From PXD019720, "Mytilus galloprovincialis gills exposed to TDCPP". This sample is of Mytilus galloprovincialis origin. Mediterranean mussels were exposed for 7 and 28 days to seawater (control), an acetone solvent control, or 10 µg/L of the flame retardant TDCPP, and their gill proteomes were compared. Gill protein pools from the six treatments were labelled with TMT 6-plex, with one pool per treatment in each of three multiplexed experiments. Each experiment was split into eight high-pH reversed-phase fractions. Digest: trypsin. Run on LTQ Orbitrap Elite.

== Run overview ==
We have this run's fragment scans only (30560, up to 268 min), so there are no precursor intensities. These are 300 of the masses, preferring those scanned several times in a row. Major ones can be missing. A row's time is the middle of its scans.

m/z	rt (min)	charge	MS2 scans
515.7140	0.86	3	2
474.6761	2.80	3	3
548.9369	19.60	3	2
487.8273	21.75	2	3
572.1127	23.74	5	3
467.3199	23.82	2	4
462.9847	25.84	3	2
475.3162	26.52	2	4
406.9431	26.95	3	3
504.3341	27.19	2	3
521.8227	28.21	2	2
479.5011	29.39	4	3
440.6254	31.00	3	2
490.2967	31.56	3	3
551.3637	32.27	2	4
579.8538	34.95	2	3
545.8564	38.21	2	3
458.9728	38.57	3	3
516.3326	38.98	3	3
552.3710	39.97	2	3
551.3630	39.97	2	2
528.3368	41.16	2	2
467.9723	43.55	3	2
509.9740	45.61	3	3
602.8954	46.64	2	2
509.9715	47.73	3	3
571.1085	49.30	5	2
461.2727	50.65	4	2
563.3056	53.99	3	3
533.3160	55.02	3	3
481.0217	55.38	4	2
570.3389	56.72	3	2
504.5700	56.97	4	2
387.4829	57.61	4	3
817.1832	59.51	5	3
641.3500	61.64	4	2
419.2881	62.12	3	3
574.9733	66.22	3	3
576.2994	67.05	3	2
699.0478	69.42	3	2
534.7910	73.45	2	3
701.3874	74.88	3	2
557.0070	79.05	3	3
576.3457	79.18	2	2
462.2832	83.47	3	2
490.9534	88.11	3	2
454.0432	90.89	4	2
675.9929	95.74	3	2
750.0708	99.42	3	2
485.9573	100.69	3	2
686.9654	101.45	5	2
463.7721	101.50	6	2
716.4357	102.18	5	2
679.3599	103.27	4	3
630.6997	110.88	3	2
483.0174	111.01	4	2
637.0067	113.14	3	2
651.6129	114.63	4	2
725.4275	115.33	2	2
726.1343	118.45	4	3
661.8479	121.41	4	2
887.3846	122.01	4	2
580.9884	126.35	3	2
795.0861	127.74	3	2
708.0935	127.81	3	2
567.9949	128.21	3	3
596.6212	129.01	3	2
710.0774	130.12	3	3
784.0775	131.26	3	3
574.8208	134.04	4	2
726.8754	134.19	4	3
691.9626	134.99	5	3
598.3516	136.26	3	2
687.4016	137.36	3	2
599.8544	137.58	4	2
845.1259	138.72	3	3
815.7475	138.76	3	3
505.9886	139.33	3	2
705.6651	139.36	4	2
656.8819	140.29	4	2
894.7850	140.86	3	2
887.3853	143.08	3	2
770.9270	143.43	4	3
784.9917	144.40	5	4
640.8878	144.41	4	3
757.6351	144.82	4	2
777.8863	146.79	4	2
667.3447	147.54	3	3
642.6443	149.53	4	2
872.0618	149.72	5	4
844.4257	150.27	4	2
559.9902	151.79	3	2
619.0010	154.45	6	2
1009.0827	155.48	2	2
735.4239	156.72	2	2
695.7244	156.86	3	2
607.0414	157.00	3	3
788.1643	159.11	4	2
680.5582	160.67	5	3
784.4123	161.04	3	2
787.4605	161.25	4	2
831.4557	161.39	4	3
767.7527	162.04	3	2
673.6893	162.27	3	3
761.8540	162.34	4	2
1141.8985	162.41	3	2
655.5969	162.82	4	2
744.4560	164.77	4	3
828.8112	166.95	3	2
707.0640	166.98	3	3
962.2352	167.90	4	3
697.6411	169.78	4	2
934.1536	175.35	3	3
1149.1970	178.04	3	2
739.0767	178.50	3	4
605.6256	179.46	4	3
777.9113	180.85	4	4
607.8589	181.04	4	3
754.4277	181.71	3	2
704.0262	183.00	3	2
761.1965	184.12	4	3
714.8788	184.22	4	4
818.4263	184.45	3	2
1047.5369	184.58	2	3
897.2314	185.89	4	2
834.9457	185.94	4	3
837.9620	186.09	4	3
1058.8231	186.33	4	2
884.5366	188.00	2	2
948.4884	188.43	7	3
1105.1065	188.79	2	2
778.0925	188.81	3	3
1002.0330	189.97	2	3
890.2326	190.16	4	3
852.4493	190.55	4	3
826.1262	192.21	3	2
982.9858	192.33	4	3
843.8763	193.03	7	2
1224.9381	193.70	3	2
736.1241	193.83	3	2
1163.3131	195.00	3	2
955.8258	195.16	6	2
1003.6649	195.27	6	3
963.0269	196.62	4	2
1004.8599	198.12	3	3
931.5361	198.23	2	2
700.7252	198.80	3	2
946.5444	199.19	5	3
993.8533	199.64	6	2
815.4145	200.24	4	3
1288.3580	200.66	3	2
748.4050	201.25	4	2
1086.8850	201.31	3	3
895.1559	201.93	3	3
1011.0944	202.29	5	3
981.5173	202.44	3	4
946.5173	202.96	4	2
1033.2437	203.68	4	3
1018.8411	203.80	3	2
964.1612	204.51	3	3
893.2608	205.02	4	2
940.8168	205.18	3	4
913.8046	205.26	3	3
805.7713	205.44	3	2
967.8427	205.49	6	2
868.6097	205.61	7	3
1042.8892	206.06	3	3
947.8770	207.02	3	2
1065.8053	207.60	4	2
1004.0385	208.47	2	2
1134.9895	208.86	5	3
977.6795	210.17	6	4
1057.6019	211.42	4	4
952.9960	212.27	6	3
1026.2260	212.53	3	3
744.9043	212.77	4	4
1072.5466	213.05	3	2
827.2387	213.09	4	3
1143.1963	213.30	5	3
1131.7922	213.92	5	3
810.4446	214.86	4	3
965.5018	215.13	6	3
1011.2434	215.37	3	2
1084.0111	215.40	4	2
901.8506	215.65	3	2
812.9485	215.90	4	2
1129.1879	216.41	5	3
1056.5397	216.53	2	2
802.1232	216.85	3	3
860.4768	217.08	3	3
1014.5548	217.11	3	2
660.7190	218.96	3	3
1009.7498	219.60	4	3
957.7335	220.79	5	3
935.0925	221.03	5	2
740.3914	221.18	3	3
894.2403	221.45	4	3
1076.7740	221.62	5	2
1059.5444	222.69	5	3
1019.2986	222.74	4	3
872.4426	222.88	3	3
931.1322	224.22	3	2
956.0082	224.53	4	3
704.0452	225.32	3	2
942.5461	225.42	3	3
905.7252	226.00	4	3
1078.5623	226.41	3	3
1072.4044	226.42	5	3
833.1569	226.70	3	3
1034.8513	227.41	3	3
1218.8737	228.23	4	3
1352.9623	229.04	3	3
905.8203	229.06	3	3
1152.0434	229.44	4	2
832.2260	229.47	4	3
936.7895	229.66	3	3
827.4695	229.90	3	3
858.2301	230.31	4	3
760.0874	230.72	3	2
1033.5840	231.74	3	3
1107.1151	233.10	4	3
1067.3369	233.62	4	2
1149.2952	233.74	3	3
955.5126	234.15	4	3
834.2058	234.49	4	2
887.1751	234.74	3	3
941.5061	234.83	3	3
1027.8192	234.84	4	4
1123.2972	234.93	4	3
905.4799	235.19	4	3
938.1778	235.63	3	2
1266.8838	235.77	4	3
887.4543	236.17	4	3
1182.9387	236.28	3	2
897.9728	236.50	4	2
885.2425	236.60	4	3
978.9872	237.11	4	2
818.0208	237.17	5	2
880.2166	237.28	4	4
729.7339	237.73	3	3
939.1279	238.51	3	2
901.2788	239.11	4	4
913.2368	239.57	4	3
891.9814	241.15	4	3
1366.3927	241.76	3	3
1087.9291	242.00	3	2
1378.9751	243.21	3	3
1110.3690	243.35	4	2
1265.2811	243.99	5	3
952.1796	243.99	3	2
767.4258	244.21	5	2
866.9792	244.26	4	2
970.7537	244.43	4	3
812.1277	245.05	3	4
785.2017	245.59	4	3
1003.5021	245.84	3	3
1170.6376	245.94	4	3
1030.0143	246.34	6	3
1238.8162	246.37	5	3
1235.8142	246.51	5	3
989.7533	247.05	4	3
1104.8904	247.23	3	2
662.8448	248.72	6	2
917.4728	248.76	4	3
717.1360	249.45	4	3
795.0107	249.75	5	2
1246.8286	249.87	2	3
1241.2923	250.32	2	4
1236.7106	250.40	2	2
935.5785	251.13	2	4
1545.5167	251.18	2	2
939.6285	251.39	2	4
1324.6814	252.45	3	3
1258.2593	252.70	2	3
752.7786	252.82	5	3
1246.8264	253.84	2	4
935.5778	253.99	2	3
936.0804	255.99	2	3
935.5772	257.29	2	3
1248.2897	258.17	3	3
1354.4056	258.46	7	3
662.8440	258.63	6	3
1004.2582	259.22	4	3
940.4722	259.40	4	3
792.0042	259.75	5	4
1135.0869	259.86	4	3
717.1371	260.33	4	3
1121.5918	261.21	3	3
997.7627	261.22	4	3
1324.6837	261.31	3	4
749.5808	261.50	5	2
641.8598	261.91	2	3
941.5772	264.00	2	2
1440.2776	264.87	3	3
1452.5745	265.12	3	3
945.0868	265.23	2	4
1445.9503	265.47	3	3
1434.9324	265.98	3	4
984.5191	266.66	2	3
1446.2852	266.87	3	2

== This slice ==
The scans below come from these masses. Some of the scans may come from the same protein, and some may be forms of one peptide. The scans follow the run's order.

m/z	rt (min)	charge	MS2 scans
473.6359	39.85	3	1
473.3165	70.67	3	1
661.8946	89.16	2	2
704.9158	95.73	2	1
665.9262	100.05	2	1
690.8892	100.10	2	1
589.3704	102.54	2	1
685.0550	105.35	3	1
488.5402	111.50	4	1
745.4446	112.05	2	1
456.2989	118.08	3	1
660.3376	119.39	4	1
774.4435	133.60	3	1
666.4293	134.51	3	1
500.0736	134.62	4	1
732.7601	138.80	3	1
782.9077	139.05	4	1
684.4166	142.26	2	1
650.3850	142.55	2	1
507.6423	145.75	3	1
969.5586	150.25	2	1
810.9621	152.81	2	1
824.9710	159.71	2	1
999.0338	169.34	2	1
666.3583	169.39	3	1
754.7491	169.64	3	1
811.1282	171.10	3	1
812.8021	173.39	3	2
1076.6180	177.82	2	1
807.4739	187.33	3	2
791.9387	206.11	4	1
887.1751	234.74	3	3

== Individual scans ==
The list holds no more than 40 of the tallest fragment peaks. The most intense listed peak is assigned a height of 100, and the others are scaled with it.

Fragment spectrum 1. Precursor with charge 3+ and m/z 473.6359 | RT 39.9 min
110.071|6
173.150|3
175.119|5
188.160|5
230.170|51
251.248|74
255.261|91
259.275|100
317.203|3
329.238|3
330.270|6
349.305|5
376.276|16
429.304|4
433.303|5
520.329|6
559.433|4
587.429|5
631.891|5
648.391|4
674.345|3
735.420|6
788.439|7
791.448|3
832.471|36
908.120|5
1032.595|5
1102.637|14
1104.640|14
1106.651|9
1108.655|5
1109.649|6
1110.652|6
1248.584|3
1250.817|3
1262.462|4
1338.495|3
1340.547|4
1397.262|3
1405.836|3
Best match: [+229.1629]-K[+229.1629]PSGASGK[+229.1629]
Confidence: secure, 99%
Annotated peaks: [(230.170, "cleaved tag"), (832.471, "y7"), (376.276, "y1"), (520.329, "y3"), (735.420, "y6"), (587.429, "b1"), (648.391, "y5"), (559.433, "a1")]

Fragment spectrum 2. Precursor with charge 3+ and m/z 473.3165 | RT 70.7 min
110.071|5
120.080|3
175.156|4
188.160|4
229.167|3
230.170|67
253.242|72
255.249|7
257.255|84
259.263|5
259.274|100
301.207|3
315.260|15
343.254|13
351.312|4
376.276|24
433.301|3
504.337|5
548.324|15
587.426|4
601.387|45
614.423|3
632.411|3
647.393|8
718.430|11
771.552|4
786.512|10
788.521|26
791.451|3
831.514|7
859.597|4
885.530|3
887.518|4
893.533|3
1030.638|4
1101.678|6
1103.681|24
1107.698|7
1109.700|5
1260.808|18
Best match: [+229.1629]-K[+229.1629]IAVGDK[+229.1629]
Confidence: probable, 90%
Annotated peaks: [(230.170, "cleaved tag"), (376.276, "y1"), (548.324, "y3"), (718.430, "y5"), (647.393, "y4"), (831.514, "y6"), (587.426, "b1"), (771.552, "b3")]

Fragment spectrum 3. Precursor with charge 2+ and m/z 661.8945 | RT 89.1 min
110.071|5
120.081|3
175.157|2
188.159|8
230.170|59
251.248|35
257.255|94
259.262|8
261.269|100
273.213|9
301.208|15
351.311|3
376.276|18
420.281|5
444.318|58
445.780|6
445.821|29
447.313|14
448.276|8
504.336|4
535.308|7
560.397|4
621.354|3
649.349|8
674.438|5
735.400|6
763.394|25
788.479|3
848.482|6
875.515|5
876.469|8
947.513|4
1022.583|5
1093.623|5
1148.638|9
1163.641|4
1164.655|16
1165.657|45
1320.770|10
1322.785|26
Best match: [+229.1629]-AFSNNIAK[+229.1629]
Confidence: secure, 99%
Annotated peaks: [(230.170, "cleaved tag"), (1322.785, "precursor"), (763.394, "b5"), (376.276, "y1"), (301.208, "b1"), (447.313, "y2"), (273.213, "a1"), (448.276, "b2"), (876.469, "b6"), (649.349, "b4"), (535.308, "b3"), (848.482, "a6"), (735.400, "a5"), (1022.583, "y7"), (875.515, "y6"), (674.438, "y4"), (420.281, "a2"), (560.397, "y3"), (947.513, "b7"), (788.479, "y5"), (621.354, "a4"), (120.081, "F immonium")]

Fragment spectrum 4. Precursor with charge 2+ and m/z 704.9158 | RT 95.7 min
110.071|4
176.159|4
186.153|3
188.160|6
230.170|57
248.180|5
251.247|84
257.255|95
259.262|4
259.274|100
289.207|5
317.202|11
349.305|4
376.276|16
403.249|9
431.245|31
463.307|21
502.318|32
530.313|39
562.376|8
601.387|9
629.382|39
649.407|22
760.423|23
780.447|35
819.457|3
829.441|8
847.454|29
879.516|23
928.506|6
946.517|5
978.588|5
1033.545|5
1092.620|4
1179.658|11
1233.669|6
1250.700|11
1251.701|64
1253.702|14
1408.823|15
Best match: [+229.1629]-SNVVMSVSK[+229.1629]
Confidence: secure, 99%
Annotated peaks: [(230.170, "cleaved tag"), (629.382, "b4"), (530.313, "b3"), (780.447, "y5"), (502.318, "a3"), (431.245, "b2"), (847.454, "b6"), (879.516, "y6"), (760.423, "b5"), (649.407, "y4"), (463.307, "y2"), (376.276, "y1"), (1408.823, "precursor"), (317.202, "b1"), (601.387, "a4"), (403.249, "a2"), (562.376, "y3"), (829.441, "b6-H2O"), (928.506, "b7-H2O"), (289.207, "a1"), (978.588, "y7"), (946.517, "b7"), (1033.545, "b8"), (1092.620, "y8"), (819.457, "a6")]

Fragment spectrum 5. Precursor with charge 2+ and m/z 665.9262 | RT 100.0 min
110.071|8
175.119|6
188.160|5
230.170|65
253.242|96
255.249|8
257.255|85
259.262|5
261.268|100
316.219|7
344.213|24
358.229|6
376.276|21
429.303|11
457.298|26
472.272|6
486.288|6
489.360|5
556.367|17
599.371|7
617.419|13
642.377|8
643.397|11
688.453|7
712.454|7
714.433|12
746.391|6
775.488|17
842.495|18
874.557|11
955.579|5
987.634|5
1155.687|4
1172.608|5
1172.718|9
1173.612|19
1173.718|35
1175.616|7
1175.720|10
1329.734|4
Best match: [+229.1629]-NLVSAQIK[+229.1629]
Confidence: secure, 99%
Annotated peaks: [(230.170, "cleaved tag"), (457.298, "b2"), (344.213, "b1"), (376.276, "y1"), (842.495, "b6"), (775.488, "y5"), (556.367, "b3"), (617.419, "y3"), (714.433, "b5"), (874.557, "y6"), (643.397, "b4"), (429.303, "a2"), (316.219, "a1"), (688.453, "y4"), (987.634, "y7"), (955.579, "b7"), (489.360, "y2")]

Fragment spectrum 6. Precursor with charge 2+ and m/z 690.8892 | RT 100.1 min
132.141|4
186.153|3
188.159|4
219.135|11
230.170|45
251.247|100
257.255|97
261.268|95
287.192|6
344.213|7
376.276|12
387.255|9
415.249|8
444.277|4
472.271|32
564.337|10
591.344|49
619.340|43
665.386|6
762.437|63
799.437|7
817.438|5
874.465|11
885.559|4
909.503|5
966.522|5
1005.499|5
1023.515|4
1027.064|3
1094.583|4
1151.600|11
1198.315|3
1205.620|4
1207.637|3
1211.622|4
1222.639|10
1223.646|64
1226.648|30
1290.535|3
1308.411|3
Best match: [+229.1629]-GGAGFPTGMK[+229.1629]
Confidence: secure, 99%
Annotated peaks: [(762.437, "y5"), (591.344, "a5"), (230.170, "cleaved tag"), (619.340, "b5"), (472.271, "b4"), (376.276, "y1"), (874.465, "b8"), (564.337, "y3"), (387.255, "a3"), (415.249, "b3"), (799.437, "b7-H2O"), (344.213, "b2"), (287.192, "b1"), (665.386, "y4"), (1005.499, "b9"), (817.438, "b7"), (909.503, "y6"), (966.522, "y7"), (444.277, "a4"), (1094.583, "y9")]

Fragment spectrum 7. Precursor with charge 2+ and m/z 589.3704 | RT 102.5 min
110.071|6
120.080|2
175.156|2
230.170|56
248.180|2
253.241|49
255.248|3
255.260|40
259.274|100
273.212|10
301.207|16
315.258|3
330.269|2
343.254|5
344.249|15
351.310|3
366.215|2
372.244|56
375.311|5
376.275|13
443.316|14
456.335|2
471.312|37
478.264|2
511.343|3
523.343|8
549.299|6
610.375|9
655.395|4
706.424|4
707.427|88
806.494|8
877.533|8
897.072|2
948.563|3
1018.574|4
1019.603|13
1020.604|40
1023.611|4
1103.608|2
Best match: [+229.1629]-AAVPSFK[+229.1629]
Confidence: secure, 99%
Annotated peaks: [(707.427, "y4"), (230.170, "cleaved tag"), (372.244, "b2"), (471.312, "b3"), (301.207, "b1"), (344.249, "a2"), (443.316, "a3"), (376.275, "y1"), (273.212, "a1"), (610.375, "y3"), (523.343, "y2"), (806.494, "y5"), (877.533, "y6"), (655.395, "b5"), (120.080, "F immonium")]

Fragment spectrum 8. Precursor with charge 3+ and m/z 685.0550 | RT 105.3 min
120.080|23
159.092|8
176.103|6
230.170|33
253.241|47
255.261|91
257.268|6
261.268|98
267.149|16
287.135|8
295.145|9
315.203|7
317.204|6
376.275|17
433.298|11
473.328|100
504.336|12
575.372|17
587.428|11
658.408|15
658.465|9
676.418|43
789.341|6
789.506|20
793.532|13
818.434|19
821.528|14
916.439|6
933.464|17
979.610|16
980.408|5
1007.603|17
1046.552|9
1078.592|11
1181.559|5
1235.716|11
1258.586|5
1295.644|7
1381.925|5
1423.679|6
Best match: [+229.1629]-K[+229.1629]AYWIDC[+57.0215]GQPK[+229.1629]
Confidence: secure, 99%
Annotated peaks: [(473.328, "y2"), (230.170, "cleaved tag"), (818.434, "y5"), (933.464, "y6"), (376.275, "y1"), (1007.603, "b4"), (979.610, "a4"), (658.408, "y4"), (821.528, "b3"), (793.532, "a3"), (587.428, "b1"), (1235.716, "b6"), (1046.552, "y7"), (658.465, "b2"), (159.092, "W immonium"), (916.439, "y6-NH3")]

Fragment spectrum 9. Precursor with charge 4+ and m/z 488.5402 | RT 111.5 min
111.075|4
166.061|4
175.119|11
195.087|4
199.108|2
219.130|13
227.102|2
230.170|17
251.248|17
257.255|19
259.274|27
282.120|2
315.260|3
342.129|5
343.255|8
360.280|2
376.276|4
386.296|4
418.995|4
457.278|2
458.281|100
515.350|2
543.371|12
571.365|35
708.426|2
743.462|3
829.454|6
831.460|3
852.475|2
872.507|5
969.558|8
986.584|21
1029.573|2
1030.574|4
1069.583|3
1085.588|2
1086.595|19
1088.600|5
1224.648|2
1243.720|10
Best match: [+229.1629]-LDIHGSLPEDLK[+229.1629]R
Confidence: secure, 99%
Annotated peaks: [(458.281, "b2"), (571.365, "b3"), (986.584, "y6"), (230.170, "cleaved tag"), (543.371, "a3"), (175.119, "y1"), (1243.720, "y9"), (969.558, "y6-NH3"), (343.255, "b1"), (342.129, "int(PED)"), (872.507, "y5-NH3"), (195.087, "int(HG)"), (315.260, "a1"), (743.462, "y4-NH3"), (282.120, "int(HGS)"), (199.108, "int(PE-CO)"), (515.350, "y2-NH3"), (227.102, "int(PE)"), (852.475, "b6"), (708.426, "b4")]

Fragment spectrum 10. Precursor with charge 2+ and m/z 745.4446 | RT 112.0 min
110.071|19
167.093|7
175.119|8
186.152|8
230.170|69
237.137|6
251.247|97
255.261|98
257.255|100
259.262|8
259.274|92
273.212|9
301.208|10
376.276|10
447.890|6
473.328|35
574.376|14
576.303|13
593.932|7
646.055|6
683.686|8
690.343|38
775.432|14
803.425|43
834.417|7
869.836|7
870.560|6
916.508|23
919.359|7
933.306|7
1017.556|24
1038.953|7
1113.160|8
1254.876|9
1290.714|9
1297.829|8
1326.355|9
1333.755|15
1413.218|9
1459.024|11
Best match: [+229.1629]-ASGMNIITPK[+229.1629]
Confidence: secure, 99%
Annotated peaks: [(230.170, "cleaved tag"), (803.425, "b6"), (690.343, "b5"), (473.328, "y2"), (1017.556, "b8"), (916.508, "b7"), (775.432, "a6"), (574.376, "y3"), (576.303, "b4"), (301.208, "b1"), (376.276, "y1"), (273.212, "a1")]

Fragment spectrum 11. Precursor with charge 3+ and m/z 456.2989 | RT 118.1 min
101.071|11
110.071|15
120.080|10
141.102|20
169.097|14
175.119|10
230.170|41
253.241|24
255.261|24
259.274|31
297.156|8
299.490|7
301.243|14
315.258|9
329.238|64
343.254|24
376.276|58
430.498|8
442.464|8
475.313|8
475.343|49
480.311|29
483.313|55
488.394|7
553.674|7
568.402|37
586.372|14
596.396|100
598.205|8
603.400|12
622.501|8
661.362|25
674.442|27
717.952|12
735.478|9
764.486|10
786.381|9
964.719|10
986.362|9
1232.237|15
Best match: [+229.1629]-VPGLPAQVK[+229.1629]
Confidence: secure, 99%
Annotated peaks: [(596.396, "b4"), (329.238, "b1"), (376.276, "y1"), (483.313, "b3"), (475.343, "y2"), (230.170, "cleaved tag"), (568.402, "a4"), (674.442, "y4"), (141.102, "int(PA-CO)"), (301.243, "a1"), (169.097, "int(PA)"), (586.372, "y3-NH3"), (603.400, "y3"), (101.071, "Q immonium"), (764.486, "b6"), (297.156, "int(PAQ)")]

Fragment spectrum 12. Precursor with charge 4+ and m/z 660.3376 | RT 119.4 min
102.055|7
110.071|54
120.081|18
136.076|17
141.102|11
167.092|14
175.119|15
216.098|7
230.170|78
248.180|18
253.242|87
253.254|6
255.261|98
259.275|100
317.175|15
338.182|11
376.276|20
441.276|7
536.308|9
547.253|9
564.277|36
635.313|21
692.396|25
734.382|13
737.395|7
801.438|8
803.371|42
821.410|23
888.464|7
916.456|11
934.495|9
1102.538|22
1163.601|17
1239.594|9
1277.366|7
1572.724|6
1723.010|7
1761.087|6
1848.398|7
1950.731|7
Best match: [+229.1629]-AEGSNDLWHGHVTALSVAPEYR
Confidence: secure, 99%
Annotated peaks: [(230.170, "cleaved tag"), (110.071, "H immonium"), (803.371, "b6"), (564.277, "y4"), (821.410, "y7"), (1102.538, "b8"), (635.313, "y5"), (136.076, "Y immonium"), (175.119, "y1"), (734.382, "y6"), (916.456, "b7"), (338.182, "y2"), (547.253, "y4-NH3"), (934.495, "y8"), (1239.594, "b9"), (888.464, "a7"), (102.055, "E immonium")]

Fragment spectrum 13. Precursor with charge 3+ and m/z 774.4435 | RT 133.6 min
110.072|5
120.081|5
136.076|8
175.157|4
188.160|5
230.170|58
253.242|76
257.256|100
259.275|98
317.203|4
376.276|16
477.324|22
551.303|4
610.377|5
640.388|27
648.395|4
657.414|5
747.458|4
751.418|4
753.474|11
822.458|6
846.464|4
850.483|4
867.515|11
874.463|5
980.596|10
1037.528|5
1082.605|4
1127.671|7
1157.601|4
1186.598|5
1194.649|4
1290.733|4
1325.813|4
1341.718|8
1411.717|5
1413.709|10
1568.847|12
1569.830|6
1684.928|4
Best match: [+229.1629]-SNNK[+229.1629]EYFLNIYTK[+229.1629]
Confidence: secure, 99%
Annotated peaks: [(230.170, "cleaved tag"), (640.388, "y3"), (477.324, "y2"), (376.276, "y1"), (1568.847, "b9"), (753.474, "y4"), (867.515, "y5"), (980.596, "y6"), (136.076, "Y immonium"), (1341.718, "b7"), (1127.671, "y7"), (120.081, "F immonium"), (317.203, "b1"), (1290.733, "y8"), (850.483, "y5-NH3"), (1194.649, "b6")]

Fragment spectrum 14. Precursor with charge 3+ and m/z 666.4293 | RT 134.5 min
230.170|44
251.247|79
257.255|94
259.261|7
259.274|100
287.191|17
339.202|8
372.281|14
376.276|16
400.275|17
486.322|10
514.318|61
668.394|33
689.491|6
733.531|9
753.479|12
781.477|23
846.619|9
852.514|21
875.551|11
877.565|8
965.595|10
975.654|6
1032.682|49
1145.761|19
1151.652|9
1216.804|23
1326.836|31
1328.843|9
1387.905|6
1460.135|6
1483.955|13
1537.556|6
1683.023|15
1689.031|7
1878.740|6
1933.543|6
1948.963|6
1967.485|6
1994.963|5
Best match: [+229.1629]-GLNPGLAIGEIK[+229.1629]K[+229.1629]
Confidence: secure, 99%
Annotated peaks: [(514.318, "b3"), (1032.682, "y5"), (230.170, "cleaved tag"), (668.394, "b5"), (1216.804, "y7"), (781.477, "b6"), (852.514, "b7"), (1145.761, "y6"), (400.275, "b2"), (287.191, "b1"), (376.276, "y1"), (372.281, "a2"), (1483.955, "y10"), (753.479, "a6"), (486.322, "a3"), (965.595, "b8"), (733.531, "y2"), (1151.652, "b10"), (846.619, "y3"), (339.202, "int(PGLA)"), (975.654, "y4")]

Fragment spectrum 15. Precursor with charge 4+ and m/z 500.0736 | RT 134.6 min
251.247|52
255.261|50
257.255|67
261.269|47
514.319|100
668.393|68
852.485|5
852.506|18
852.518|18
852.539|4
The same neutral mass as scan 14, at another charge and at about the same time. Shared peaks include that scan's b3, b5 and b7.
Best match: [+229.1629]-GLNPGLAIGEIK[+229.1629]K[+229.1629]
Confidence: probable, 90%
Annotated peaks: [(514.319, "b3"), (668.393, "b5"), (852.518, "b7")]

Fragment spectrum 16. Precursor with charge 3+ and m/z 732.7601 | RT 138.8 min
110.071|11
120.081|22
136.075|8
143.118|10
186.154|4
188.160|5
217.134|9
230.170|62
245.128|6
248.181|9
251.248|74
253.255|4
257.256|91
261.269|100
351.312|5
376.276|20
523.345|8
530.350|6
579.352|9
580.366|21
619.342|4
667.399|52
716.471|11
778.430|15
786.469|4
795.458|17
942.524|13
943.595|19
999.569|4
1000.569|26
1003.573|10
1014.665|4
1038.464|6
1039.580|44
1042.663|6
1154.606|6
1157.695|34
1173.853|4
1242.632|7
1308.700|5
Best match: [+229.1629]-K[+229.1629]EINVDPFQSGFK[+229.1629]
Confidence: secure, 99%
Annotated peaks: [(230.170, "cleaved tag"), (667.399, "y4"), (1039.580, "y7"), (1157.695, "b6"), (120.081, "F immonium"), (580.366, "y3"), (376.276, "y1"), (943.595, "b4"), (795.458, "y5"), (778.430, "y5-NH3"), (942.524, "y6"), (716.471, "b2"), (579.352, "b6(2+)"), (523.345, "y2"), (1154.606, "y8"), (1042.663, "b5")]

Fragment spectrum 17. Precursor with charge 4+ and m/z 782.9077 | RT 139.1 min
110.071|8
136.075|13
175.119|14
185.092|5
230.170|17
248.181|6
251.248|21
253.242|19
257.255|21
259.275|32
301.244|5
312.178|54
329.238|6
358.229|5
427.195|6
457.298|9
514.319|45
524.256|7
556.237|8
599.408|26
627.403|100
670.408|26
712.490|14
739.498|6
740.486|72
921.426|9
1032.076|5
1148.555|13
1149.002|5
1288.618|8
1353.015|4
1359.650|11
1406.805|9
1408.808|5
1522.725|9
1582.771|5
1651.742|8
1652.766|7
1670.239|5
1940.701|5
Best match: [+229.1629]-VAGGLLPSGGQEYAGYTLNLGNSRPDHR
Confidence: probable, 90%
Annotated peaks: [(627.403, "b5"), (740.486, "b6"), (312.178, "y2"), (514.319, "b4"), (599.408, "a5"), (230.170, "cleaved tag"), (175.119, "y1"), (712.490, "a6"), (136.075, "Y immonium"), (1148.555, "y10-NH3"), (457.298, "b3"), (921.426, "y8-NH3"), (110.071, "H immonium"), (556.237, "int(PSGGQE)"), (524.256, "y4"), (329.238, "b1"), (427.195, "int(PSGGQ)"), (185.092, "int(PS)"), (1582.771, "y14-NH3"), (301.244, "a1")]

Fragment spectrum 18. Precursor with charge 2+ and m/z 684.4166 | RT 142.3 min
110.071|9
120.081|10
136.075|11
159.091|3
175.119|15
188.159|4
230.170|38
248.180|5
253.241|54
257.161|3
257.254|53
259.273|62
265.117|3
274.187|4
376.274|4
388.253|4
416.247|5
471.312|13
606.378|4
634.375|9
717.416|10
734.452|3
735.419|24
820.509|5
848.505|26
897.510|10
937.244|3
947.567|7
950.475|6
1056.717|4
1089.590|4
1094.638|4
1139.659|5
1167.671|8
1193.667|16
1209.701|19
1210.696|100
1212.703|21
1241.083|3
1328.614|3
Best match: [+42.0106]-AK[+229.1629]YTIVFVR
Confidence: secure, 99%
Annotated peaks: [(230.170, "cleaved tag"), (848.505, "b5"), (735.419, "b4"), (175.119, "y1"), (471.312, "b2"), (136.075, "Y immonium"), (897.510, "y7"), (120.081, "F immonium"), (717.416, "b4-H2O"), (634.375, "b3"), (947.567, "b6"), (416.247, "b5-NH3(2+)"), (820.509, "a5"), (274.187, "y2"), (606.378, "a3"), (1094.638, "b7"), (734.452, "y6"), (257.161, "y2-NH3")]

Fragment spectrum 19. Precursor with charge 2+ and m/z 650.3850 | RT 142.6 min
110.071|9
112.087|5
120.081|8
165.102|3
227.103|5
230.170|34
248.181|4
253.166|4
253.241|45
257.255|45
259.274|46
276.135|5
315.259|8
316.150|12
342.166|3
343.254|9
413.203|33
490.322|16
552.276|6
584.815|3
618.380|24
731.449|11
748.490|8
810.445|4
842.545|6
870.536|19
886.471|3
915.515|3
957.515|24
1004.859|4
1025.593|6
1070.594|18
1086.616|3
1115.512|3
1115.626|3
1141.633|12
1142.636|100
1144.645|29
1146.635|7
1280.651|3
Best match: [+229.1629]-LFQLRPPEA
Confidence: secure, 99%
Annotated peaks: [(230.170, "cleaved tag"), (413.203, "y4"), (618.380, "b3"), (957.515, "y8"), (870.536, "b5-NH3"), (490.322, "b2"), (316.150, "y3"), (343.254, "b1"), (315.259, "a1"), (120.081, "F immonium"), (552.276, "y5-NH3"), (112.087, "R-NH3 immonium"), (810.445, "y7")]

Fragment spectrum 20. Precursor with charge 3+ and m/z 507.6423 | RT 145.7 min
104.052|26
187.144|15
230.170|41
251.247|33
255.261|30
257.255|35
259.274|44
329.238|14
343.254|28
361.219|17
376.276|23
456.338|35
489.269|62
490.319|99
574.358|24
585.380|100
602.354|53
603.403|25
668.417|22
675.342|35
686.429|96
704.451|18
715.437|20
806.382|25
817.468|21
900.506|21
Best match: [+229.1629]-LLETMTINK[+229.1629]
Confidence: secure, 99%
Annotated peaks: [(585.380, "b3"), (490.319, "y2"), (686.429, "b4"), (230.170, "cleaved tag"), (456.338, "b2"), (343.254, "b1"), (104.052, "M immonium"), (603.403, "y3"), (376.276, "y1"), (668.417, "b4-H2O"), (817.468, "b5"), (900.506, "b6-H2O"), (704.451, "y4")]

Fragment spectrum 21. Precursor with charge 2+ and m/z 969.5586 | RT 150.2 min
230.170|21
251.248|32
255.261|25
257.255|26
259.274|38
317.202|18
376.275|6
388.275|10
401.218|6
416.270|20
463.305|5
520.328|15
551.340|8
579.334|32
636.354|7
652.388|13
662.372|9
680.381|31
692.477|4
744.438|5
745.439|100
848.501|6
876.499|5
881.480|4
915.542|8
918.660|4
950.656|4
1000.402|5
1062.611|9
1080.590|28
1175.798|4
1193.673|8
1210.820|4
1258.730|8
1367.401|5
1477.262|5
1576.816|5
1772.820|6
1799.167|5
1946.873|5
Best match: [+229.1629]-SVYTPVFGIPQGSK[+229.1629]
Confidence: secure, 99%
Annotated peaks: [(745.439, "y5"), (579.334, "b3"), (680.381, "b4"), (1080.590, "b8"), (230.170, "cleaved tag"), (416.270, "b2"), (317.202, "b1"), (520.328, "y3"), (652.388, "a4"), (388.275, "a2"), (1062.611, "y8"), (662.372, "b4-H2O"), (915.542, "y7"), (1258.730, "y10"), (551.340, "a3"), (1193.673, "b9"), (848.501, "a6"), (401.218, "int(PVFG)"), (376.275, "y1"), (463.305, "y2"), (876.499, "b6")]

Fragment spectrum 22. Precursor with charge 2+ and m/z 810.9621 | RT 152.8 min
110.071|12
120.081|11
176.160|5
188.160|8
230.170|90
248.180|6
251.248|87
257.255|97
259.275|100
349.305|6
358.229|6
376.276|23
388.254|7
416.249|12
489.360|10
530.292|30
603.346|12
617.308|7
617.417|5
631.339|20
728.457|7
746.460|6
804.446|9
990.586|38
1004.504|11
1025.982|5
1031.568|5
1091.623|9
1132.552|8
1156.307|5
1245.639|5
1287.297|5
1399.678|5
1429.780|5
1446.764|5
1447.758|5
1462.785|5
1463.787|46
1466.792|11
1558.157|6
Best match: [+229.1629]-WNTPFEQLK[+229.1629]
Confidence: secure, 99%
Annotated peaks: [(230.170, "cleaved tag"), (990.586, "y6"), (530.292, "b2"), (376.276, "y1"), (631.339, "b3"), (603.346, "y8(2+)"), (416.249, "b1"), (120.081, "F immonium"), (1004.504, "b6"), (489.360, "y2"), (1091.623, "y7"), (1132.552, "b7"), (728.457, "y4-H2O"), (388.254, "a1"), (746.460, "y4"), (617.417, "y3"), (1245.639, "b8")]

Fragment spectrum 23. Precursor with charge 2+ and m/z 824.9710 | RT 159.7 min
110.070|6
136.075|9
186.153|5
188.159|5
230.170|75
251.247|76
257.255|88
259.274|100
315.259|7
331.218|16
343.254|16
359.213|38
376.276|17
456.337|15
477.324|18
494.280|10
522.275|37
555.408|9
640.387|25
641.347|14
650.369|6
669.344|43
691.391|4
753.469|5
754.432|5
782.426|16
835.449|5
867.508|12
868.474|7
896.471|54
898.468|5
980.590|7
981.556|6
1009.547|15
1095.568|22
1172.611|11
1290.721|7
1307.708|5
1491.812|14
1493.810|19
Against scan 13, this peptide measures about 672.38 Da lighter. Recurring here: that scan's y1, y2, y3, y4, y5, y6 and y8. Moved by the same mass: scan 13's b6 to 522.275 (b2 here), b7 to 669.344 (b3 here), b9 to 896.471 (b5 here).
Best match: [+229.1629]-EYFLNIYTK[+229.1629]
Confidence: secure, 99%
Annotated peaks: [(230.170, "cleaved tag"), (896.471, "b5"), (669.344, "b3"), (359.213, "b1"), (522.275, "b2"), (640.387, "y3"), (477.324, "y2"), (376.276, "y1"), (782.426, "b4"), (331.218, "a1"), (1009.547, "b6"), (641.347, "a3"), (867.508, "y5"), (1172.611, "b7"), (494.280, "a2"), (136.075, "Y immonium"), (1290.721, "y8"), (980.590, "y6"), (868.474, "a5"), (981.556, "a6"), (754.432, "a4"), (753.469, "y4")]

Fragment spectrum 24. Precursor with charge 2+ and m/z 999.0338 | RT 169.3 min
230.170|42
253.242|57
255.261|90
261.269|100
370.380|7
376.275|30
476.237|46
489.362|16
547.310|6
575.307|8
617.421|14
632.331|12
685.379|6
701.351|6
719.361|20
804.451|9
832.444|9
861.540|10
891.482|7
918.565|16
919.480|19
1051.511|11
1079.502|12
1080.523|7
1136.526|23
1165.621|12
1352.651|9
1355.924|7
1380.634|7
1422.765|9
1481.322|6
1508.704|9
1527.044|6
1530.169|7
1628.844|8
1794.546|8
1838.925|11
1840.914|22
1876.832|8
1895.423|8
Best match: [+229.1629]-MDVGSLSC[+57.0215]GPFQIK[+229.1629]
Confidence: secure, 99%
Annotated peaks: [(476.237, "b2"), (230.170, "cleaved tag"), (376.275, "y1"), (1136.526, "b9"), (719.361, "b5"), (919.480, "b7"), (489.362, "y2"), (918.565, "y6"), (617.421, "y3"), (1165.621, "y8"), (1079.502, "b8"), (632.331, "b4"), (1051.511, "a8"), (861.540, "y5"), (832.444, "b6"), (1422.765, "y11"), (1508.704, "b12"), (804.451, "a6"), (1352.651, "a11"), (575.307, "b3"), (891.482, "a7"), (1380.634, "b11"), (701.351, "b5-H2O"), (547.310, "a3")]

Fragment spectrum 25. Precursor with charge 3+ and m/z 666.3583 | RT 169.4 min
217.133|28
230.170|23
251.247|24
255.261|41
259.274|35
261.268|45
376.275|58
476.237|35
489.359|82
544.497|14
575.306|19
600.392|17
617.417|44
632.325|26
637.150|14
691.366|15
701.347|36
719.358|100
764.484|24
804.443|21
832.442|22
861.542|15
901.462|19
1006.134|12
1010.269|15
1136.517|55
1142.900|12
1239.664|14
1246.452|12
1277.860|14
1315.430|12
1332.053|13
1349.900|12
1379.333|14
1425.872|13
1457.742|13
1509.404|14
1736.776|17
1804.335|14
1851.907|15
Same neutral mass as scan 24, in a different charge state and at about the same time. Shared peaks include scan 24's b4, b5, b6, b9, y1, y2, y3 and y5.
Best match: [+229.1629]-MDVGSLSC[+57.0215]GPFQIK[+229.1629]
Confidence: secure, 99%
Annotated peaks: [(719.358, "b5"), (489.359, "y2"), (376.275, "y1"), (1136.517, "b9"), (617.417, "y3"), (701.347, "b5-H2O"), (476.237, "b2"), (632.325, "b4"), (764.484, "y4"), (230.170, "cleaved tag"), (832.442, "b6"), (804.443, "a6"), (901.462, "b7-H2O"), (575.306, "b3"), (600.392, "y3-NH3"), (691.366, "a5"), (861.542, "y5")]

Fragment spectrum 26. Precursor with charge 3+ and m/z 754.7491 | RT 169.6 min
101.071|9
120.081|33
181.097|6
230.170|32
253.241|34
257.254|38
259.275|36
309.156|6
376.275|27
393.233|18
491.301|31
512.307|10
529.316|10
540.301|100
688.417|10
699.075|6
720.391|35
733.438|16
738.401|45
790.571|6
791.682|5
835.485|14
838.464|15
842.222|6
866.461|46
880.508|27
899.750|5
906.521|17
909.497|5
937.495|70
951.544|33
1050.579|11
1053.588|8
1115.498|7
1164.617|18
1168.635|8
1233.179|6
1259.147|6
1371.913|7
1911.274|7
Best match: unassigned

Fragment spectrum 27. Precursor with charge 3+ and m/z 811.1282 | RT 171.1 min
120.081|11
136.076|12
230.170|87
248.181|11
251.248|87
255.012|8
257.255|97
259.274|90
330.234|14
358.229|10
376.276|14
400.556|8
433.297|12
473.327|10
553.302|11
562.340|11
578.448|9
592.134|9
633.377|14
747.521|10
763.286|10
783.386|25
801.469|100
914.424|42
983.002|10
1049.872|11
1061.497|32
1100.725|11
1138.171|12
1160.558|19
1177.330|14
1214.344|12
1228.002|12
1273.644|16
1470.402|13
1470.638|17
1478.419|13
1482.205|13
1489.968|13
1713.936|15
Best match: [+229.1629]-QYFDMFVLK[+229.1629]PAAEGK[+229.1629]
Confidence: secure, 99%
Annotated peaks: [(801.469, "y6"), (230.170, "cleaved tag"), (914.424, "b5"), (1061.497, "b6"), (783.386, "b4"), (1160.558, "b7"), (1273.644, "b8"), (633.377, "y4"), (330.234, "a1"), (376.276, "y1"), (136.076, "Y immonium"), (433.297, "y2"), (562.340, "y3"), (120.081, "F immonium"), (358.229, "b1")]

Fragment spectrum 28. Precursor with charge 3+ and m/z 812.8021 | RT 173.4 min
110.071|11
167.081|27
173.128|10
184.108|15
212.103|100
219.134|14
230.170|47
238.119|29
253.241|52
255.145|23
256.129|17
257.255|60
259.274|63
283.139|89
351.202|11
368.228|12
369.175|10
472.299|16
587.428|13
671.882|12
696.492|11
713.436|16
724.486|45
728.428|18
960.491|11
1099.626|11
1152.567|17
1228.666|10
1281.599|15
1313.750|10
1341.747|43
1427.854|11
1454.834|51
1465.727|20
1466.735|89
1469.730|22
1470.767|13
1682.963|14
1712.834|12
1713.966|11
Best match: [+229.1629]-K[+229.1629]HPYDELLPSAIPNAISI
Confidence: probable, 90%
Annotated peaks: [(1454.834, "b8"), (230.170, "cleaved tag"), (724.486, "b2"), (1341.747, "b7"), (219.134, "y2"), (587.428, "b1"), (1099.626, "b5"), (696.492, "a2"), (110.071, "H immonium"), (1228.666, "b6"), (1313.750, "a7")]

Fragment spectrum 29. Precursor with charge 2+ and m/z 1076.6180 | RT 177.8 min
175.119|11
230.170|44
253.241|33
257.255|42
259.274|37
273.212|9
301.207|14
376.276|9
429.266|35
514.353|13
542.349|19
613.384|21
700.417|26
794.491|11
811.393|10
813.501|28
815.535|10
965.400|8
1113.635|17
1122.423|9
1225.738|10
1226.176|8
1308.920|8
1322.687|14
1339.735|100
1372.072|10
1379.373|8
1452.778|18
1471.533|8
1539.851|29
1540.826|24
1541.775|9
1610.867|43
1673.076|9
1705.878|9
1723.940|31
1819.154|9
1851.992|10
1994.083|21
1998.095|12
Best match: [+229.1629]-AQLASLPETLQNQLLQR
Confidence: secure, 99%
Annotated peaks: [(1339.735, "y11"), (230.170, "cleaved tag"), (1610.867, "y14"), (429.266, "b2"), (1539.851, "y13"), (813.501, "b6"), (700.417, "b5"), (613.384, "b4"), (542.349, "b3"), (1113.635, "y9"), (301.207, "b1"), (1322.687, "y11-NH3"), (514.353, "a3"), (175.119, "y1"), (273.212, "a1")]

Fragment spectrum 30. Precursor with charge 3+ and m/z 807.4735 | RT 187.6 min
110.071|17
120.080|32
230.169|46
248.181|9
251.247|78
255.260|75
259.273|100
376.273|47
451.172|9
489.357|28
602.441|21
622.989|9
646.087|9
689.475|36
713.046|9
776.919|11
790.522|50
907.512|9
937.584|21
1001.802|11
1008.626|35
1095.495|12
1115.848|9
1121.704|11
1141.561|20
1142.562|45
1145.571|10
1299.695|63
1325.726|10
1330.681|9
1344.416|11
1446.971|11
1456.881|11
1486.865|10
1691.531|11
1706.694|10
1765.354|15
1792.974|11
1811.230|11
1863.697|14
Best match: [+229.1629]-EK[+229.1629]GYTFDIAFTSLLK[+229.1629]
Confidence: secure, 99%
Annotated peaks: [(1299.695, "b7"), (790.522, "y5"), (376.273, "y1"), (230.169, "cleaved tag"), (689.475, "y4"), (1008.626, "y7"), (120.080, "F immonium"), (489.357, "y2"), (937.584, "y6"), (602.441, "y3"), (1121.704, "y8")]

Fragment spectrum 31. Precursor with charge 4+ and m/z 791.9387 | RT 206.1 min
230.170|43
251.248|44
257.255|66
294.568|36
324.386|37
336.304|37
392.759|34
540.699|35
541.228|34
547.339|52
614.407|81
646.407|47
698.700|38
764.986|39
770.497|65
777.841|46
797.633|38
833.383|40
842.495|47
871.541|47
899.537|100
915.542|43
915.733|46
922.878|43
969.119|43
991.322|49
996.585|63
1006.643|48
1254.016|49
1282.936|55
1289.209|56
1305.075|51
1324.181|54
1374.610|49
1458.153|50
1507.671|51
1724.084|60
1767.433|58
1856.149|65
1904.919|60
Best match: [+229.1629]-VLATVGEPINPEAWLWYHNVVGNK[+229.1629]
Confidence: probable, 90%
Annotated peaks: [(899.537, "b7"), (614.407, "b4"), (770.497, "b6"), (996.585, "b8"), (547.339, "y3"), (842.495, "y6-NH3"), (646.407, "y4"), (871.541, "a7"), (230.170, "cleaved tag")]

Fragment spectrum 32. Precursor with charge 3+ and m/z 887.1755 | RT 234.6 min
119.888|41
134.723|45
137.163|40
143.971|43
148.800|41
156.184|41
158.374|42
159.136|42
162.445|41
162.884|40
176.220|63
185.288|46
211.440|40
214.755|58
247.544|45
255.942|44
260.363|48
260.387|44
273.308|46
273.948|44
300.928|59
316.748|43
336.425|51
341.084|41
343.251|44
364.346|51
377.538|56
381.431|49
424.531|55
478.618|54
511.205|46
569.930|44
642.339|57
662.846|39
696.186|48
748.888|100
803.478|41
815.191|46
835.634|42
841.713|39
Best match: no reliable match

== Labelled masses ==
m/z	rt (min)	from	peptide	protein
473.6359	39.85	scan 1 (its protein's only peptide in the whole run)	[+229.1629]-K[+229.1629]PSGASGK[+229.1629]	Large subunit ribosomal protein L1 (A0A8B6DPS0) (rests on one peptide)
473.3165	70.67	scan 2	[+229.1629]-K[+229.1629]IAVGDK[+229.1629]	acetate--CoA ligase (A0A8B6DFH9)
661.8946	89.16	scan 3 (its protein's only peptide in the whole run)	[+229.1629]-AFSNNIAK[+229.1629]	Dynamin N-terminal domain-containing protein (A0A8B6GP53) (rests on one peptide)
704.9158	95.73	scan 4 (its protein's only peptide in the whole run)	[+229.1629]-SNVVMSVSK[+229.1629]	ATP synthase F0 subunit 8 (A0A6C0SHV8) (rests on one peptide)
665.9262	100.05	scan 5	[+229.1629]-NLVSAQIK[+229.1629]	FAD dependent oxidoreductase domain-containing protein (A0A8B6E619)
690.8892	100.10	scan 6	[+229.1629]-GGAGFPTGMK[+229.1629]	NADH dehydrogenase [ubiquinone] flavoprotein 1, mitochondrial (A0A8B6BFI3)
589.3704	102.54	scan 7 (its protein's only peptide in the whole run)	[+229.1629]-AAVPSFK[+229.1629]	Serpin domain-containing protein (A0A8B6FZA3) (rests on one peptide)
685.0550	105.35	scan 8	[+229.1629]-K[+229.1629]AYWIDC[+57.0215]GQPK[+229.1629]	lysozyme (A0A8B6D5E9)
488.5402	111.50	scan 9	[+229.1629]-LDIHGSLPEDLK[+229.1629]R	Arachidonate 5-lipoxygenase (A0A8B6EVT8)
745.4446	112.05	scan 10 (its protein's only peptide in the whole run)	[+229.1629]-ASGMNIITPK[+229.1629]	B box-type domain-containing protein (A0A8B6DEG9) (rests on one peptide)
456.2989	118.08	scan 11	[+229.1629]-VPGLPAQVK[+229.1629]	Arachidonate 5-lipoxygenase (A0A8B6EVT8)
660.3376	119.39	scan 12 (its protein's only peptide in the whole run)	[+229.1629]-AEGSNDLWHGHVTALSVAPEYR	N-alpha-acetyltransferase 20 (A0A8B6F123) (rests on one peptide)
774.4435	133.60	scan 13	[+229.1629]-SNNK[+229.1629]EYFLNIYTK[+229.1629]	Peptidyl-prolyl cis-trans isomerase (A0A8B6C609)
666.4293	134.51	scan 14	[+229.1629]-GLNPGLAIGEIK[+229.1629]K[+229.1629]	Succinate dehydrogenase [ubiquinone] iron-sulfur subunit, mitochondrial (A0A8B6BH70)
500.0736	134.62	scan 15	[+229.1629]-GLNPGLAIGEIK[+229.1629]K[+229.1629]	Succinate dehydrogenase [ubiquinone] iron-sulfur subunit, mitochondrial (A0A8B6BH70)
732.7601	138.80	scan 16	[+229.1629]-K[+229.1629]EINVDPFQSGFK[+229.1629]	RHD domain-containing protein (A0A8B6BWC1)
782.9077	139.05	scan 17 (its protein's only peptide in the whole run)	[+229.1629]-VAGGLLPSGGQEYAGYTLNLGNSRPDHR	Limbic system-associated membrane protein (A0A8B6F200) (rests on one peptide)
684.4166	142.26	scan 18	[+42.0106]-AK[+229.1629]YTIVFVR	phosphoglycerate mutase (2,3-diphosphoglycerate-dependent) (A0A8B6FA55)
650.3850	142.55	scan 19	[+229.1629]-LFQLRPPEA	acetate--CoA ligase (A0A8B6DFH9)
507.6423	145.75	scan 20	[+229.1629]-LLETMTINK[+229.1629]	Arachidonate 5-lipoxygenase (A0A8B6EVT8)
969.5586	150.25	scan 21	[+229.1629]-SVYTPVFGIPQGSK[+229.1629]	Arachidonate 5-lipoxygenase (A0A8B6EVT8)
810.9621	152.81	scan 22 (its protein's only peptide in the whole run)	[+229.1629]-WNTPFEQLK[+229.1629]	mitogen-activated protein kinase kinase (A0A0C5PIY5) (rests on one peptide)
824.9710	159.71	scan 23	[+229.1629]-EYFLNIYTK[+229.1629]	Peptidyl-prolyl cis-trans isomerase (A0A8B6C609)
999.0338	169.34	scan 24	[+229.1629]-MDVGSLSC[+57.0215]GPFQIK[+229.1629]	lysozyme (A0A8B6D5E9)
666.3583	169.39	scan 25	[+229.1629]-MDVGSLSC[+57.0215]GPFQIK[+229.1629]	lysozyme (A0A8B6D5E9)
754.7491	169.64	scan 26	not assigned	-
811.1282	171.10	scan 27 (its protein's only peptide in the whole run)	[+229.1629]-QYFDMFVLK[+229.1629]PAAEGK[+229.1629]	ATPase family AAA domain-containing protein 3A/B (A0A8B6EWB3) (rests on one peptide)
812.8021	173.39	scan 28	[+229.1629]-K[+229.1629]HPYDELLPSAIPNAISI	Arachidonate 5-lipoxygenase (A0A8B6EVT8)
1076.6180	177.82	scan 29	[+229.1629]-AQLASLPETLQNQLLQR	RHD domain-containing protein (A0A8B6BWC1)
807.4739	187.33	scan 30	[+229.1629]-EK[+229.1629]GYTFDIAFTSLLK[+229.1629]	phosphoglycerate mutase (2,3-diphosphoglycerate-dependent) (A0A8B6FA55)
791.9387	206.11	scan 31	[+229.1629]-VLATVGEPINPEAWLWYHNVVGNK[+229.1629]	acetate--CoA ligase (A0A8B6DFH9)
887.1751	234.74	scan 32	not assigned	-

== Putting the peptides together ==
- Scans 2, 19 and 31: 3 peptides of acetate--CoA ligase (MGAL_10B092224A, A0A8B6DFH9). These scans cover residues 8-31, 244-250 and 267-275 of its 275 residues.
- Scans 8, 24 and 25: 2 peptides of lysozyme (MGAL_10B079297, A0A8B6D5E9). These scans cover residues 560-584 of its 653 residues.
- Scans 9, 11, 20, 21 and 28: 5 peptides of Arachidonate 5-lipoxygenase (MGAL_10B037563, A0A8B6EVT8). These scans cover residues 147-155, 201-214, 429-441, 586-594 and 643-660 of its 660 residues.
- Scans 13 and 23: 2 peptides of Peptidyl-prolyl cis-trans isomerase (MGAL_10B016278, A0A8B6C609). These scans cover residues 15-27 of its 153 residues.
- Scans 16 and 29: 2 peptides of RHD domain-containing protein (MGAL_10B092256A, A0A8B6BWC1). These scans cover residues 243-255 and 505-521 of its 634 residues.
- Scans 18 and 30: 2 peptides of phosphoglycerate mutase (2,3-diphosphoglycerate-dependent) (MGAL_10B040287, A0A8B6FA55). These scans cover residues 2-10 and 47-61 of its 251 residues.